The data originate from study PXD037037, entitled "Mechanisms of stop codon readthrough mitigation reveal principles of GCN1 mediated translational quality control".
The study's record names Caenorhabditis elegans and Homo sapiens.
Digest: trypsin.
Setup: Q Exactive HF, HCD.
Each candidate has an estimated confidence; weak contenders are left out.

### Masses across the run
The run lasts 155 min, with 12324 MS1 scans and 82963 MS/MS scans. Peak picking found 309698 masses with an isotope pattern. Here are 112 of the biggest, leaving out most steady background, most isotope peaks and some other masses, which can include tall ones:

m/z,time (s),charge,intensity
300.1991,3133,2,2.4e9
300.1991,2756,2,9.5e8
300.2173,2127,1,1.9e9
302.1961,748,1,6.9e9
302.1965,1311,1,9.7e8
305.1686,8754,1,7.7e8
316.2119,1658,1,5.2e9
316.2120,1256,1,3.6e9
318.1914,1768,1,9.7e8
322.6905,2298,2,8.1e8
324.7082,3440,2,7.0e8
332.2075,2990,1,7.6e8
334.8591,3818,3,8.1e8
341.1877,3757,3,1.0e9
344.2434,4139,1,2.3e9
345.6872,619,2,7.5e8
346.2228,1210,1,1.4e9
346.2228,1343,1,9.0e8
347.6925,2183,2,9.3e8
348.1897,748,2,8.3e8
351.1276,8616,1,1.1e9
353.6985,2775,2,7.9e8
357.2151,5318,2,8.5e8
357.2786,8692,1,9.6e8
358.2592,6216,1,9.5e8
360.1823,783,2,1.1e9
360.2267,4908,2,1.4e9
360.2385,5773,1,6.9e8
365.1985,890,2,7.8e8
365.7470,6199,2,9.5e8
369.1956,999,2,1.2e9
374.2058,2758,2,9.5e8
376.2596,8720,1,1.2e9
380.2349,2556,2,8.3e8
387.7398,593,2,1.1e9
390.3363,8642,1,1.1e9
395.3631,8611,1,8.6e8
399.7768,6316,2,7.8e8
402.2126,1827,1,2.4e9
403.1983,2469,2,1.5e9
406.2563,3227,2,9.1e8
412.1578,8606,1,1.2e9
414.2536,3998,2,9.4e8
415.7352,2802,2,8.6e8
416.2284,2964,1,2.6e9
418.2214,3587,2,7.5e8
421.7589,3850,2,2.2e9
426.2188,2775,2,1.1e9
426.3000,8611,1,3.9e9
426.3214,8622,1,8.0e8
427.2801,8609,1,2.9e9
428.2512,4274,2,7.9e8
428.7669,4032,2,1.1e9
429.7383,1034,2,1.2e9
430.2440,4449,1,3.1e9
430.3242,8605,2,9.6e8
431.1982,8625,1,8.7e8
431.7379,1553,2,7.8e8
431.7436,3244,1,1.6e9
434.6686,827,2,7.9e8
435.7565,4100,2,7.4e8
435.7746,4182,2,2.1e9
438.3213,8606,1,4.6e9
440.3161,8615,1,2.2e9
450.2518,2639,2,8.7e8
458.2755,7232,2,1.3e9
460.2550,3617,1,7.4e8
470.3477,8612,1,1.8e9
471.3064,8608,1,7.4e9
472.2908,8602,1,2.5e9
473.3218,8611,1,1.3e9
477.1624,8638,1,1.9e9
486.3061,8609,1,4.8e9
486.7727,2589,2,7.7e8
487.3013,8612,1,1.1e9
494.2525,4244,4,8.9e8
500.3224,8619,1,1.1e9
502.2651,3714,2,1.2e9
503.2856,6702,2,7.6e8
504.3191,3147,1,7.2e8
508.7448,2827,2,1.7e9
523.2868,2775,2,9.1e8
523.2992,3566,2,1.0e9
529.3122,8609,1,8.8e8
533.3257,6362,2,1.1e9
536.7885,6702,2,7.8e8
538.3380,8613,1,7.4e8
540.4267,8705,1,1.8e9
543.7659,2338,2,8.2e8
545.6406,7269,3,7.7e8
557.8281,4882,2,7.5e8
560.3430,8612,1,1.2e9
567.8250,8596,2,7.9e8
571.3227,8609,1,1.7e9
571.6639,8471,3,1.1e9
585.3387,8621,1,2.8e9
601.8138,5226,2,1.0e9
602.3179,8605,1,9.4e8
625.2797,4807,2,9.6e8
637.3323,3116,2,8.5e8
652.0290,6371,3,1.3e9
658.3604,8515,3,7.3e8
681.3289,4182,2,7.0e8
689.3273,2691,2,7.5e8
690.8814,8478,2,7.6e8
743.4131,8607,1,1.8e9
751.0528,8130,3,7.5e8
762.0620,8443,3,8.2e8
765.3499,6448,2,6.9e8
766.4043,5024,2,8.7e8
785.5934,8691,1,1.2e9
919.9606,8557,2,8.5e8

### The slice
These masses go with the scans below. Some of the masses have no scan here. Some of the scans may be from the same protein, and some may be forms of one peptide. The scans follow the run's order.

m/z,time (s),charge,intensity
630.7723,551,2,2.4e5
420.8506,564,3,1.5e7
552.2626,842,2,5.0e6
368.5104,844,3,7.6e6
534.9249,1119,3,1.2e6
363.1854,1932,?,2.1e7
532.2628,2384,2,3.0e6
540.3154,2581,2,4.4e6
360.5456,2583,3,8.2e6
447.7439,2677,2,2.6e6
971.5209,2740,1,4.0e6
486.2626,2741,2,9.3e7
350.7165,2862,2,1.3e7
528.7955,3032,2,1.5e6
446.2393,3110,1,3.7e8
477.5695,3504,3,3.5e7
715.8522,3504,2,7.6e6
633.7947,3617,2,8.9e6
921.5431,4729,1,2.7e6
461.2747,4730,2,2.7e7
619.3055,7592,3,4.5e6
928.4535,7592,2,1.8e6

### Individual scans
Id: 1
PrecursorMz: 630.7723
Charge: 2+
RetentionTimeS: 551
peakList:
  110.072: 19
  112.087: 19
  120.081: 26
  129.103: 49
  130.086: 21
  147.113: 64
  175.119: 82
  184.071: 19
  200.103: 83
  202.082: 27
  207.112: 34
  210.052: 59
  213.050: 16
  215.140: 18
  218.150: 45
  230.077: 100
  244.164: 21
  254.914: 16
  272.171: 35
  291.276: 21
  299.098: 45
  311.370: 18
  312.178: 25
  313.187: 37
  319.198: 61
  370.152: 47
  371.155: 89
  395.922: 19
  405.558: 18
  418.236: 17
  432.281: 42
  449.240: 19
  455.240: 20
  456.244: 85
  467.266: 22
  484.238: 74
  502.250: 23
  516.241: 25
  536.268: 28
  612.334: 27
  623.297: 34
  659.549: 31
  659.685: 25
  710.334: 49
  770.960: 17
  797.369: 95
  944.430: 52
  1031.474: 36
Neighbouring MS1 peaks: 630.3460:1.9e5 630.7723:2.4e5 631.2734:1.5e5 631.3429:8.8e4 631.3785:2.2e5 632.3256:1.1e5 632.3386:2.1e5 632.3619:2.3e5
Likeliest peptide: NDSFSSSSHHR (very high)
Annotated peaks: 175.119 -> y1+; 312.178 -> y2+; 449.240 -> y3+; 536.268 -> y4+; 623.297 -> y5+; 710.334 -> y6+; 797.369 -> y7+; 944.430 -> y8+; 1031.474 -> y9+; 516.241 -> y9++; 230.077 -> b2+; 213.050 -> b2-NH3+; 299.098 -> b3-H2O+; 202.082 -> a2+; 110.072 -> immonium H; 112.087 -> immonium R-NH3; 120.081 -> immonium F

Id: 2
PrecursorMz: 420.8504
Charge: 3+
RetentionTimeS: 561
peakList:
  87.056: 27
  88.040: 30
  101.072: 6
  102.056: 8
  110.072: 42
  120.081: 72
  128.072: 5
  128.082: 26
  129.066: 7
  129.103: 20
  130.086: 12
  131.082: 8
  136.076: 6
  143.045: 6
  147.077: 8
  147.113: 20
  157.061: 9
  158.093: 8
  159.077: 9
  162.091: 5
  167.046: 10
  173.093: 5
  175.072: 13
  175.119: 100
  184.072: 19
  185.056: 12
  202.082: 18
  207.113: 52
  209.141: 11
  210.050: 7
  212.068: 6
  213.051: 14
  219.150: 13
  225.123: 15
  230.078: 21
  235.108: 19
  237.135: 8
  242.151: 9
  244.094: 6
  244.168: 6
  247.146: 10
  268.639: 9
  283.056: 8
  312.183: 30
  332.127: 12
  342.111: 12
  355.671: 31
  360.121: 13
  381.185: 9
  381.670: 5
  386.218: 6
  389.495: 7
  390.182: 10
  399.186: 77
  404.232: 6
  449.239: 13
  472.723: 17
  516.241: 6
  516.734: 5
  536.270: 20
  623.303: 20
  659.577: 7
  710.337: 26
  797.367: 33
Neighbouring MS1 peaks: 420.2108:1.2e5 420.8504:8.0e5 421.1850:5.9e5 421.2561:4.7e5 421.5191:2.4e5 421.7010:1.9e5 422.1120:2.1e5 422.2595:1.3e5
Same neutral mass as scan 1, in a different charge state and at about the same time. The peaks in common include scan 1's y1+, y2+, y3+, y4+, y5+, y6+, y7+ and y9++.
Likeliest peptide: NDSFSSSSHHR (very high)
Annotated peaks: 175.119 -> y1+; 312.183 -> y2+; 449.239 -> y3+; 225.123 -> y3++; 536.270 -> y4+; 268.639 -> y4++; 623.303 -> y5+; 710.337 -> y6+; 355.671 -> y6++; 797.367 -> y7+; 399.186 -> y7++; 472.723 -> y8++; 516.241 -> y9++; 230.078 -> b2+; 158.093 -> y1-NH3+; 390.182 -> y7-H2O++; 212.068 -> b2-H2O+; 213.051 -> b2-NH3+; 87.056 -> a1+; 202.082 -> a2+; 147.077 -> int SS-CO; 157.061 -> int SS-H2O; 175.072 -> int SS; 207.113 -> int SF-CO; 235.108 -> int SF; 88.040 -> immonium D; 110.072 -> immonium H; 120.081 -> immonium F

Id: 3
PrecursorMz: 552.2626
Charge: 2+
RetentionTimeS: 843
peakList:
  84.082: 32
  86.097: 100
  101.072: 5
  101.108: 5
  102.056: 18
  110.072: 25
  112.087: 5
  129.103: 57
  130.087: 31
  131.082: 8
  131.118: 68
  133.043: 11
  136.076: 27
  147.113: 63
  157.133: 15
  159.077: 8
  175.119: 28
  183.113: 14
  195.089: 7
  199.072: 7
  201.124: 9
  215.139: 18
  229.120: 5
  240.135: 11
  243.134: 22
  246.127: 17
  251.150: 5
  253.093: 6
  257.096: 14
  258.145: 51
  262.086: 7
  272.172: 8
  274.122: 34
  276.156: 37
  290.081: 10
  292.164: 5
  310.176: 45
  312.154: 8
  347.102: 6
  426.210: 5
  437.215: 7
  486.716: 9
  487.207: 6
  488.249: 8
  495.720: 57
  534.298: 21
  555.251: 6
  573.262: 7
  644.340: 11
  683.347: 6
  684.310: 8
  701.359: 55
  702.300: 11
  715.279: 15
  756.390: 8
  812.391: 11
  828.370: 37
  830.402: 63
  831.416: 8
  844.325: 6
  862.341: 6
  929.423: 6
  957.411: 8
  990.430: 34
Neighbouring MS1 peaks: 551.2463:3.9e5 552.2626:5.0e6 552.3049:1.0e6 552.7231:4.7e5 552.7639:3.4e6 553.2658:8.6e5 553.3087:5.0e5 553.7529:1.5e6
Likeliest peptide: LC[+57.0215]EGPRDEK (very high)
Annotated peaks: 147.113 -> y1+; 276.156 -> y2+; 644.340 -> y5+; 701.359 -> y6+; 830.402 -> y7+; 990.430 -> y8+; 495.720 -> y8++; 274.122 -> b2+; 828.370 -> b7+; 957.411 -> b8+; 129.103 -> y1-H2O+; 130.087 -> y1-NH3+; 258.145 -> y2-H2O+; 683.347 -> y6-H2O+; 812.391 -> y7-H2O+; 486.716 -> y8-H2O++; 487.207 -> y8-NH3++; 246.127 -> a2+; 262.086 -> int C[+57.0215]E-CO; 290.081 -> int C[+57.0215]E; 347.102 -> int C[+57.0215]EG; 426.210 -> int GPRD; 84.082 -> immonium K-NH3; 86.097 -> immonium L/I; 101.108 -> immonium K; 102.056 -> immonium E; 112.087 -> immonium R-NH3; 133.043 -> immonium C(cam)

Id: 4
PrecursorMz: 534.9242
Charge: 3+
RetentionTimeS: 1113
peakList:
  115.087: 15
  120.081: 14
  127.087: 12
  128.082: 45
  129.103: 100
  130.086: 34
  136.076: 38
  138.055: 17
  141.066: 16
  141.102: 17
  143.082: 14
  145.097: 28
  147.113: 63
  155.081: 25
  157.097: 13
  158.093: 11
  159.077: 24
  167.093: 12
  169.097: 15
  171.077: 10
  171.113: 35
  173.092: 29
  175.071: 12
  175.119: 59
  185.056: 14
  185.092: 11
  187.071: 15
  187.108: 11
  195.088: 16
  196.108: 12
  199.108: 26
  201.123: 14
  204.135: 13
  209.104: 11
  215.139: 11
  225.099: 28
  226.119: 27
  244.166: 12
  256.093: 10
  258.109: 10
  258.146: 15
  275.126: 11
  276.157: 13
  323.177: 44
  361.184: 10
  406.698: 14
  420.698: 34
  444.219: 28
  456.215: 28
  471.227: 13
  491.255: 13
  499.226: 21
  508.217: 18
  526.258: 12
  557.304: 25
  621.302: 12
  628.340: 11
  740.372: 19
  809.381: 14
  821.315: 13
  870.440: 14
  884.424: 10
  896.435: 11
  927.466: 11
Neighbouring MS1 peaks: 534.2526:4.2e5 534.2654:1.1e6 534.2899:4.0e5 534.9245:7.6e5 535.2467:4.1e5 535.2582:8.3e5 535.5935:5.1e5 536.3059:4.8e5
Likeliest peptide: SHHHIGGNAALM[+15.9949]ADR (very high)
Annotated peaks: 175.119 -> y1+; 361.184 -> y3+; 508.217 -> y4+; 621.302 -> y5+; 225.099 -> b2+; 420.698 -> b8++; 456.215 -> b9++; 158.093 -> y1-NH3+; 444.219 -> y4-CH4SO+; 557.304 -> y5-CH4SO+; 628.340 -> y6-CH4SO+; 870.440 -> y9-CH4SO+; 927.466 -> y10-CH4SO+

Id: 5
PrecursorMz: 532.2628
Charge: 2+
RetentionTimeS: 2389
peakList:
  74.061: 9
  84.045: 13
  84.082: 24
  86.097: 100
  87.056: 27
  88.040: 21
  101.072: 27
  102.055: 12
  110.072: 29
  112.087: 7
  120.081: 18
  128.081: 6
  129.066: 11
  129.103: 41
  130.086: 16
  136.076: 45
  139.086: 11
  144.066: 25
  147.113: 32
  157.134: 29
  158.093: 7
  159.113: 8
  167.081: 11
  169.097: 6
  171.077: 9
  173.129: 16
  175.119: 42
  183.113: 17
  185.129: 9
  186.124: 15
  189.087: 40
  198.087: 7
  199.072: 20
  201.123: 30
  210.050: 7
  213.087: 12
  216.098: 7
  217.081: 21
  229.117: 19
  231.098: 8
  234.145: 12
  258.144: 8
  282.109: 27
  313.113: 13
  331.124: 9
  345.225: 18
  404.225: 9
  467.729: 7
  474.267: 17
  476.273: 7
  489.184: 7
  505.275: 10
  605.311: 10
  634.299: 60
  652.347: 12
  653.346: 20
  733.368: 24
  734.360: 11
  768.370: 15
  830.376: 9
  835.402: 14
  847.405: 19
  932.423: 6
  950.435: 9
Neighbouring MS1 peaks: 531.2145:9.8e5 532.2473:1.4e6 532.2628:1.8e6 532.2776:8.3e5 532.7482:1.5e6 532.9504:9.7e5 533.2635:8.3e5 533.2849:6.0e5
Likeliest peptide: LDTEEEISK (very high)
Annotated peaks: 147.113 -> y1+; 234.145 -> y2+; 476.273 -> y4+; 605.311 -> y5+; 734.360 -> y6+; 835.402 -> y7+; 950.435 -> y8+; 229.117 -> b2+; 830.376 -> b7+; 129.103 -> y1-H2O+; 130.086 -> y1-NH3+; 932.423 -> y8-H2O+; 201.123 -> a2+; 489.184 -> int TEEE; 74.061 -> immonium T; 84.045 -> immonium E-H2O; 84.082 -> immonium K-NH3; 86.097 -> immonium L/I; 88.040 -> immonium D; 102.055 -> immonium E

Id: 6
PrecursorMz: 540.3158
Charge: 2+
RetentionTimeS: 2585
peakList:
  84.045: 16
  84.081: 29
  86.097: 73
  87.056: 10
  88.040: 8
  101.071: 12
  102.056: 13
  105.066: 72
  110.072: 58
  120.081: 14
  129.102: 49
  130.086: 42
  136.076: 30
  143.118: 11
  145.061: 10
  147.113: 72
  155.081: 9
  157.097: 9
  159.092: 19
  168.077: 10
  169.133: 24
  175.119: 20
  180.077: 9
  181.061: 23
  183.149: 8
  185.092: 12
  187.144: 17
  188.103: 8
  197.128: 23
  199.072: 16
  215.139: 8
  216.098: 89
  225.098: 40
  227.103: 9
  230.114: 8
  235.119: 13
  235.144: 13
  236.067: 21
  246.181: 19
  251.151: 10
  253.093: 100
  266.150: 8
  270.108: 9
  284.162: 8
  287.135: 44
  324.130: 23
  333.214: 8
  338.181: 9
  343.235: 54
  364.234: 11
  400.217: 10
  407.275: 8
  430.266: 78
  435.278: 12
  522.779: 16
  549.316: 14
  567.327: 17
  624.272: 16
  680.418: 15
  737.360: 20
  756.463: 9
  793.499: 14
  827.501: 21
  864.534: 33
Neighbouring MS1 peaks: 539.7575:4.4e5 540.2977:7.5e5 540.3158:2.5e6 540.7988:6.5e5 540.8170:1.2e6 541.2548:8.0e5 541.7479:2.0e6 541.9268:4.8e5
Likeliest peptide: SQALLHPSVK (very high)
Annotated peaks: 147.113 -> y1+; 246.181 -> y2+; 333.214 -> y3+; 430.266 -> y4+; 567.327 -> y5+; 284.162 -> y5++; 680.418 -> y6+; 793.499 -> y7+; 864.534 -> y8+; 216.098 -> b2+; 287.135 -> b3+; 400.217 -> b4+; 129.102 -> y1-H2O+; 130.086 -> y1-NH3+; 549.316 -> y5-H2O+; 199.072 -> b2-NH3+; 270.108 -> b3-NH3+; 188.103 -> a2+; 157.097 -> int PS-CO; 185.092 -> int PS; 235.119 -> int HP; 251.151 -> int LH; 364.234 -> int LLH; 84.045 -> immonium Q-NH3; 84.081 -> immonium K-NH3; 86.097 -> immonium L/I; 101.071 -> immonium Q; 110.072 -> immonium H

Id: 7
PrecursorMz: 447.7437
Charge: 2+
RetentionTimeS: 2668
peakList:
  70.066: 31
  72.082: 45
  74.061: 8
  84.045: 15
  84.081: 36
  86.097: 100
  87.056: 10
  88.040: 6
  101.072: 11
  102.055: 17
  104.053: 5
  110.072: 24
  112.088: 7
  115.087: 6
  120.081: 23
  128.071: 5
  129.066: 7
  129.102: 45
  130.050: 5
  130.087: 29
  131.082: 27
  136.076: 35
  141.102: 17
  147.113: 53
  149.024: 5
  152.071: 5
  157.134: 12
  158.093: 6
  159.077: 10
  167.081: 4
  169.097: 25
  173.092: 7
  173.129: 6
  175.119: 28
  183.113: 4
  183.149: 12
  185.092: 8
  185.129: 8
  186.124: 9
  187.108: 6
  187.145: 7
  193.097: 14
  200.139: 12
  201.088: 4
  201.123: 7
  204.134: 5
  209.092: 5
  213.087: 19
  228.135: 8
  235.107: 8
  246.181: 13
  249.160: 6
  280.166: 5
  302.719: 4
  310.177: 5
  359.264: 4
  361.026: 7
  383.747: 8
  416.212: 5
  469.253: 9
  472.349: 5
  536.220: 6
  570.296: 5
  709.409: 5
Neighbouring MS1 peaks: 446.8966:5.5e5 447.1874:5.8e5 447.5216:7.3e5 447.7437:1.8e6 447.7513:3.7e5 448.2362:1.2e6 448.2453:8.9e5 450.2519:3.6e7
Likeliest peptide: M[+15.9949]M[+15.9949]QLIVK (very high)
Annotated peaks: 147.113 -> y1+; 246.181 -> y2+; 359.264 -> y3+; 472.349 -> y4+; 536.220 -> b4+; 129.102 -> y1-H2O+; 130.087 -> y1-NH3+; 72.082 -> immonium V; 84.045 -> immonium Q-NH3; 84.081 -> immonium K-NH3; 86.097 -> immonium L/I; 101.072 -> immonium Q; 104.053 -> immonium M

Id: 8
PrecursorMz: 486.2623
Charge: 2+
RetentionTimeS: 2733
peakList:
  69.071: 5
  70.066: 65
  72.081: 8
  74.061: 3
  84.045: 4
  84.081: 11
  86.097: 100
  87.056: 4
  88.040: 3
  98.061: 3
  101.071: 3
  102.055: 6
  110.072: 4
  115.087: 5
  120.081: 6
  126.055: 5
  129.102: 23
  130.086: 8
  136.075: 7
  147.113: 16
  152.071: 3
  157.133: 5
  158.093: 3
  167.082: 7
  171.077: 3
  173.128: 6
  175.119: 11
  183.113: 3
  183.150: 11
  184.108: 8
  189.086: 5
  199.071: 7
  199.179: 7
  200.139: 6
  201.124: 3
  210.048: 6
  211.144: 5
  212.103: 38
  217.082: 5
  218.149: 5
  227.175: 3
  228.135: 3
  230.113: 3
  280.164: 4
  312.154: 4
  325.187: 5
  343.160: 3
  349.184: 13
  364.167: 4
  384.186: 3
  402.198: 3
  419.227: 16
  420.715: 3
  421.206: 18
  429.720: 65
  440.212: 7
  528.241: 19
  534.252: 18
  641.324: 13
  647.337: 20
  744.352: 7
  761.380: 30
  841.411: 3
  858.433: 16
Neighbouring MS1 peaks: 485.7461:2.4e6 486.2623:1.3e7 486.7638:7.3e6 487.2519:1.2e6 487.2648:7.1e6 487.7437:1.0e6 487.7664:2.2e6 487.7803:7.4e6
Likeliest peptide: IPNLDSNAK (very high)
Annotated peaks: 147.113 -> y1+; 218.149 -> y2+; 419.227 -> y4+; 534.252 -> y5+; 647.337 -> y6+; 761.380 -> y7+; 858.433 -> y8+; 429.720 -> y8++; 211.144 -> b2+; 325.187 -> b3+; 129.102 -> y1-H2O+; 130.086 -> y1-NH3+; 200.139 -> y2-H2O+; 201.124 -> y2-NH3+; 402.198 -> y4-NH3+; 744.352 -> y7-NH3+; 841.411 -> y8-NH3+; 420.715 -> y8-H2O++; 421.206 -> y8-NH3++; 183.150 -> a2+; 184.108 -> int PN-CO; 212.103 -> int PN; 228.135 -> int NL; 343.160 -> int NLD; 440.212 -> int PNLD; 70.066 -> immonium P; 84.081 -> immonium K-NH3; 86.097 -> immonium L/I; 87.056 -> immonium N; 88.040 -> immonium D

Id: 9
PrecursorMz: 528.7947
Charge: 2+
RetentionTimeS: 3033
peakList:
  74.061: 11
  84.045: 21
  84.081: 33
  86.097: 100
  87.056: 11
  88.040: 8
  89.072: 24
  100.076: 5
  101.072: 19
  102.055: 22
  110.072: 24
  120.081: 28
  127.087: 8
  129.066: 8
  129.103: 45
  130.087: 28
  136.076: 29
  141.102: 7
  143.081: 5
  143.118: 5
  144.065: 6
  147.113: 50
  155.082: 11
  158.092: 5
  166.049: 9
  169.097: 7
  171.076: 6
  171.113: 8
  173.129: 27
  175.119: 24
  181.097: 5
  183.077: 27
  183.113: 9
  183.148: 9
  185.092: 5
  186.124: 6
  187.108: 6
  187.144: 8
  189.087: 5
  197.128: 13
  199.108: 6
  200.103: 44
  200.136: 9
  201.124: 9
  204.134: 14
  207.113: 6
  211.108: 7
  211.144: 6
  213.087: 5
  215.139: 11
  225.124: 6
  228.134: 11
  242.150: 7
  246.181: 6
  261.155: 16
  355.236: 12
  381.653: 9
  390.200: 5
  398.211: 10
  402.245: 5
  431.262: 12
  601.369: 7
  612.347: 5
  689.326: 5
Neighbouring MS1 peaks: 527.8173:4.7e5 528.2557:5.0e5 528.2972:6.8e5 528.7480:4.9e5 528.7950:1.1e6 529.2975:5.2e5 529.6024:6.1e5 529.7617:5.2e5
Likeliest peptide: LNNNGLGIGGK (very high)
Annotated peaks: 147.113 -> y1+; 204.134 -> y2+; 261.155 -> y3+; 431.262 -> y5+; 601.369 -> y7+; 228.134 -> b2+; 129.103 -> y1-H2O+; 130.087 -> y1-NH3+; 186.124 -> y2-H2O+; 187.108 -> y2-NH3+; 211.108 -> b2-NH3+; 84.081 -> immonium K-NH3; 86.097 -> immonium L/I; 87.056 -> immonium N

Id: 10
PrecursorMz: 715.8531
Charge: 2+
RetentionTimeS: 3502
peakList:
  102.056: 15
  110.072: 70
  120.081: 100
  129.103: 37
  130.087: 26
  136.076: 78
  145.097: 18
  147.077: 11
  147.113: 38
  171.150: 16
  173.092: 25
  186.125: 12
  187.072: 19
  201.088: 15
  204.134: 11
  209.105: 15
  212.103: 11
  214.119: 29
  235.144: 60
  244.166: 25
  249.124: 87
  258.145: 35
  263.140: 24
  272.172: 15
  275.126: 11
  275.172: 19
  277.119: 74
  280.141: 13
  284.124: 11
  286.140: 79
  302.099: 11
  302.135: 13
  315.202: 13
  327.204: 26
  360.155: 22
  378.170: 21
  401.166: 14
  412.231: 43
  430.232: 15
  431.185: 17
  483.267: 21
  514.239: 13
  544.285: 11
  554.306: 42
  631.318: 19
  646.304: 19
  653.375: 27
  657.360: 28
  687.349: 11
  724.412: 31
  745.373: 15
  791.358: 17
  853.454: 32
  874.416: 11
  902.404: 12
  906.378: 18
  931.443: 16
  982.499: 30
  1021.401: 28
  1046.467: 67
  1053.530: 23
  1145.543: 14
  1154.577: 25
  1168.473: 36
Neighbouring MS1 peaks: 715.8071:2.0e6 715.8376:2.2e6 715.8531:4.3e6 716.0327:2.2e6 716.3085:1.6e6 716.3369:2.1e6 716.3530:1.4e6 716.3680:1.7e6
Likeliest peptide: FETAEEAVAAHAGK (very high)
Annotated peaks: 147.113 -> y1+; 204.134 -> y2+; 275.172 -> y3+; 412.231 -> y4+; 483.267 -> y5+; 554.306 -> y6+; 653.375 -> y7+; 724.412 -> y8+; 853.454 -> y9+; 982.499 -> y10+; 1053.530 -> y11+; 1154.577 -> y12+; 277.119 -> b2+; 378.170 -> b3+; 129.103 -> y1-H2O+; 130.087 -> y1-NH3+; 186.125 -> y2-H2O+; 258.145 -> y3-NH3+; 360.155 -> b3-H2O+; 249.124 -> a2+; 145.097 -> int TA-CO; 173.092 -> int TA; 201.088 -> int AE; 209.105 -> int AH; 280.141 -> int AAH; 284.124 -> int ETA-H2O; 302.135 -> int ETA; 401.166 -> int AEEA; 102.056 -> immonium E; 110.072 -> immonium H; 120.081 -> immonium F

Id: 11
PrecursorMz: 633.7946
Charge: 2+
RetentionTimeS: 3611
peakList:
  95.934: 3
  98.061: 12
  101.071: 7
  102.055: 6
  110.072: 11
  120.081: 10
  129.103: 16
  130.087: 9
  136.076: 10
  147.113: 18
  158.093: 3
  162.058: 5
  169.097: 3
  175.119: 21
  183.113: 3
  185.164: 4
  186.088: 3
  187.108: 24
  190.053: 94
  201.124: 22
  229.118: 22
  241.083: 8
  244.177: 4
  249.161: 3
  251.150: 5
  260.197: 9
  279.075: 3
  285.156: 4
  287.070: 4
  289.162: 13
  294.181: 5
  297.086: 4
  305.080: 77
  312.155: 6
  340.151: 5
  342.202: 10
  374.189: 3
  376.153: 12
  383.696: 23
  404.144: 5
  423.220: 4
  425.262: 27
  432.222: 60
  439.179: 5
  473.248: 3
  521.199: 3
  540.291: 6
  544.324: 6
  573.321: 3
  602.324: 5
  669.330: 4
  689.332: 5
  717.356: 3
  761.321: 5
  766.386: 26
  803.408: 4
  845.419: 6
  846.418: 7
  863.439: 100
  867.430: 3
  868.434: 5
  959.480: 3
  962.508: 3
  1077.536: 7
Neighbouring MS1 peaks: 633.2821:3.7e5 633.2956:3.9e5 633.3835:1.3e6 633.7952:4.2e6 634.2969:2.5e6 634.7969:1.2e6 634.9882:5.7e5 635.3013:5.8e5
Likeliest peptide: [+42.0106]-M[+15.9949]DVPPEDHLR (very high)
Annotated peaks: 175.119 -> y1+; 425.262 -> y3+; 540.291 -> y4+; 669.330 -> y5+; 766.386 -> y6+; 383.696 -> y6++; 863.439 -> y7+; 432.222 -> y7++; 962.508 -> y8+; 1077.536 -> y9+; 190.053 -> b1+; 305.080 -> b2+; 158.093 -> y1-NH3+; 846.418 -> y7-NH3+; 423.220 -> y7-H2O++; 473.248 -> y8-NH3++; 241.083 -> b2-CH4SO+; 287.070 -> b2-H2O+; 340.151 -> b3-CH4SO+; 162.058 -> a1+; 376.153 -> a3+; 251.150 -> int HL; 294.181 -> int VPP; 312.155 -> int DVP; 439.179 -> int PPED; 102.055 -> immonium E; 110.072 -> immonium H

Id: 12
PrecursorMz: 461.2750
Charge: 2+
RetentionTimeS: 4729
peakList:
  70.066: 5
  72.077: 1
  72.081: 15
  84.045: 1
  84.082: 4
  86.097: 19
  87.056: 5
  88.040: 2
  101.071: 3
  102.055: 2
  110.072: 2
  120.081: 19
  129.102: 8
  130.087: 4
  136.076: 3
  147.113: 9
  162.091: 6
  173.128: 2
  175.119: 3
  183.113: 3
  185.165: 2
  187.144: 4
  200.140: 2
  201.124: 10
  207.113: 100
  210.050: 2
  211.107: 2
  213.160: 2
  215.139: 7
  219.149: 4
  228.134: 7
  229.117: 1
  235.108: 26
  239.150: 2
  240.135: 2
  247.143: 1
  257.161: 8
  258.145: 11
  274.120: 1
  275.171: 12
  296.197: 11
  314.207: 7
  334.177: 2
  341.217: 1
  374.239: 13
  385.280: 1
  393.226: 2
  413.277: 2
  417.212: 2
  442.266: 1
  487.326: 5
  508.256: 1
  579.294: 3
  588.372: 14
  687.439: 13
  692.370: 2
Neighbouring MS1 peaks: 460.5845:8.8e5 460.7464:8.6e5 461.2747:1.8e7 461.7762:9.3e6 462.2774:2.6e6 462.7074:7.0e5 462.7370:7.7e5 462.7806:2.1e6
Likeliest peptide: SFVTIVQK (very high)
Annotated peaks: 147.113 -> y1+; 275.171 -> y2+; 374.239 -> y3+; 487.326 -> y4+; 588.372 -> y5+; 687.439 -> y6+; 235.108 -> b2+; 334.177 -> b3+; 129.102 -> y1-H2O+; 130.087 -> y1-NH3+; 257.161 -> y2-H2O+; 258.145 -> y2-NH3+; 417.212 -> b4-H2O+; 207.113 -> a2+; 173.128 -> int VT-CO; 183.113 -> int VT-H2O; 185.165 -> int IV-CO; 187.144 -> int TI-CO; 200.140 -> int VQ-CO; 201.124 -> int VT; 213.160 -> int IV; 215.139 -> int TI; 219.149 -> int FV-CO; 228.134 -> int VQ; 247.143 -> int FV; 296.197 -> int VTI-H2O; 314.207 -> int VTI; 341.217 -> int IVQ; 413.277 -> int VTIV; 442.266 -> int TIVQ; 72.081 -> immonium V; 84.045 -> immonium Q-NH3; 84.082 -> immonium K-NH3; 86.097 -> immonium L/I; 101.071 -> immonium Q; 120.081 -> immonium F

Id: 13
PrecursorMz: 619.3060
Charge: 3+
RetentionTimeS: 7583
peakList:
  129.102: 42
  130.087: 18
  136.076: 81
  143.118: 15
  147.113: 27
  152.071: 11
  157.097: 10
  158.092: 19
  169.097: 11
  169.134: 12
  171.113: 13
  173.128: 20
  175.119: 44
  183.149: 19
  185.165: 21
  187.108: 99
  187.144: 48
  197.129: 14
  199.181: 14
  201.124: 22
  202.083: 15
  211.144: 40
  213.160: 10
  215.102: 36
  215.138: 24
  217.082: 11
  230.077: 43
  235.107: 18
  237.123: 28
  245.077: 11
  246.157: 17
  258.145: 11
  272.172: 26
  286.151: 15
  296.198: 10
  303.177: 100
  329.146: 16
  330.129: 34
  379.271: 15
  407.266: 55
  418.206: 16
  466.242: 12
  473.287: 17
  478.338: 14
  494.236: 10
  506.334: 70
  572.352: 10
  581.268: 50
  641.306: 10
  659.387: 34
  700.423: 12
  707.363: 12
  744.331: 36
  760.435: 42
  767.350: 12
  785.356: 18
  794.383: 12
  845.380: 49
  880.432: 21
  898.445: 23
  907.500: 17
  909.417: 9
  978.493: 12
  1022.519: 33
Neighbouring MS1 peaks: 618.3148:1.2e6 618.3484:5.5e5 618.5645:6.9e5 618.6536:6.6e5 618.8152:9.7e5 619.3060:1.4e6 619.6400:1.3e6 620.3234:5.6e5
Likeliest peptide: GVEAHFGSLLTYYDQR (very high)
Annotated peaks: 175.119 -> y1+; 303.177 -> y2+; 418.206 -> y3+; 581.268 -> y4+; 744.331 -> y5+; 845.380 -> y6+; 157.097 -> b2+; 494.236 -> b5+; 641.306 -> b6+; 785.356 -> b8+; 898.445 -> b9+; 158.092 -> y1-NH3+; 286.151 -> y2-NH3+; 767.350 -> b8-H2O+; 880.432 -> b9-H2O+; 129.102 -> a2+; 258.145 -> a3+; 466.242 -> a5+; 136.076 -> immonium Y

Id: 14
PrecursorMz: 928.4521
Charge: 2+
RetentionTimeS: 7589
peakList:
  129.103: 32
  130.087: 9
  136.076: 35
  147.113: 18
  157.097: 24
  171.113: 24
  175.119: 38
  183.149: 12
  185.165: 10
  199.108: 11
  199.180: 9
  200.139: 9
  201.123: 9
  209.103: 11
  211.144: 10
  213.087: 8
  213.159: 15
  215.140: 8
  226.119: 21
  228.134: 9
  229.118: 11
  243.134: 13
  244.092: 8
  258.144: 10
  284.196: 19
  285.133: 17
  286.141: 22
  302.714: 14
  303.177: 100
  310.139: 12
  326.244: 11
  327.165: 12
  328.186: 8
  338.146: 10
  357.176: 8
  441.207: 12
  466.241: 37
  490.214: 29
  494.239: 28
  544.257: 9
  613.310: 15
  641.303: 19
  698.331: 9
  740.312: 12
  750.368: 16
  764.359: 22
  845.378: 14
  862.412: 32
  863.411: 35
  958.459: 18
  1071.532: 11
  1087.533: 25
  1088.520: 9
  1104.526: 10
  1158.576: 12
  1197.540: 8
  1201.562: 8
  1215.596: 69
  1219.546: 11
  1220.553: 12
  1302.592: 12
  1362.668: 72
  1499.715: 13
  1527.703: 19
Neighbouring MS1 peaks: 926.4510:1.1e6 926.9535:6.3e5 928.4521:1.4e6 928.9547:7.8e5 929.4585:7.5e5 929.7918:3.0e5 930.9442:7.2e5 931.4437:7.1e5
The same neutral mass as scan 13, at another charge and at about the same time. The peaks in common include scan 13's b2+, b5+, b6+, y1+, y2+ and y6+.
Likeliest peptide: GVEAHFGSLLTYYDQR (very high)
Annotated peaks: 175.119 -> y1+; 303.177 -> y2+; 845.378 -> y6+; 958.459 -> y7+; 1071.532 -> y8+; 1158.576 -> y9+; 1215.596 -> y10+; 1362.668 -> y11+; 1499.715 -> y12+; 750.368 -> y12++; 157.097 -> b2+; 286.141 -> b3+; 357.176 -> b4+; 494.239 -> b5+; 641.303 -> b6+; 698.331 -> b7+; 129.103 -> a2+; 258.144 -> a3+; 466.241 -> a5+; 613.310 -> a6+; 201.123 -> int SL; 209.103 -> int AH; 215.140 -> int LT; 229.118 -> int VE; 244.092 -> int DQ; 285.133 -> int HF; 338.146 -> int EAH; 136.076 -> immonium Y

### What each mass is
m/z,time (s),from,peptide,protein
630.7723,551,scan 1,NDSFSSSSHHR,hrpu-2
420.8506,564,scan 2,NDSFSSSSHHR,hrpu-2
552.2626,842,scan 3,LC[+57.0215]EGPRDEK,hrpu-2
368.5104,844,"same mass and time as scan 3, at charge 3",LC[+57.0215]EGPRDEK,hrpu-2
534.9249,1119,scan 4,SHHHIGGNAALM[+15.9949]ADR,C50D2.7
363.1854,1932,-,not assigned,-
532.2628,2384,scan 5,LDTEEEISK,ran-2
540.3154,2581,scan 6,SQALLHPSVK,C50D2.7
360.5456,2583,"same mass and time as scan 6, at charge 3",SQALLHPSVK,C50D2.7
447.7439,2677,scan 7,M[+15.9949]M[+15.9949]QLIVK,hrpu-2
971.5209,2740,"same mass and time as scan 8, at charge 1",IPNLDSNAK,hrpu-2
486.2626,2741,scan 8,IPNLDSNAK,hrpu-2
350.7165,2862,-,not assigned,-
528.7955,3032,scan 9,LNNNGLGIGGK,ran-2
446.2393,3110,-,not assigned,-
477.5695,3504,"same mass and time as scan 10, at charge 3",FETAEEAVAAHAGK,hrpu-2
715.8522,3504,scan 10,FETAEEAVAAHAGK,hrpu-2
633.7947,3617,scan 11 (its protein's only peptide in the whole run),[+42.0106]-M[+15.9949]DVPPEDHLR,pipp-4p (rests on one peptide)
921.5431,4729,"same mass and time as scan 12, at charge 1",SFVTIVQK,hrpu-2
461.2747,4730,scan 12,SFVTIVQK,hrpu-2
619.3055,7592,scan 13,GVEAHFGSLLTYYDQR,hrpu-2
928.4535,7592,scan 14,GVEAHFGSLLTYYDQR,hrpu-2

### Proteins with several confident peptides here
- Scans 1, 2, 3, 7, 8, 10, 12, 13 and 14: 7 peptides of RRM domain-containing protein (hrpu-2, G4SPY0). These scans cover residues 99-107, 256-264, 371-377, 418-439, 468-483 and 606-616 of its 678 residues.
- Scans 4 and 6: 2 peptides of Probable ADP-dependent glucokinase (C50D2.7, Q86S40). These scans cover residues 144-158 and 178-187 of its 502 residues.
- Scans 5 and 9: 2 peptides of Ran GTPase-activating protein 2 (ran-2, P34342). These scans cover residues 53-61 and 576-586 of its 960 residues.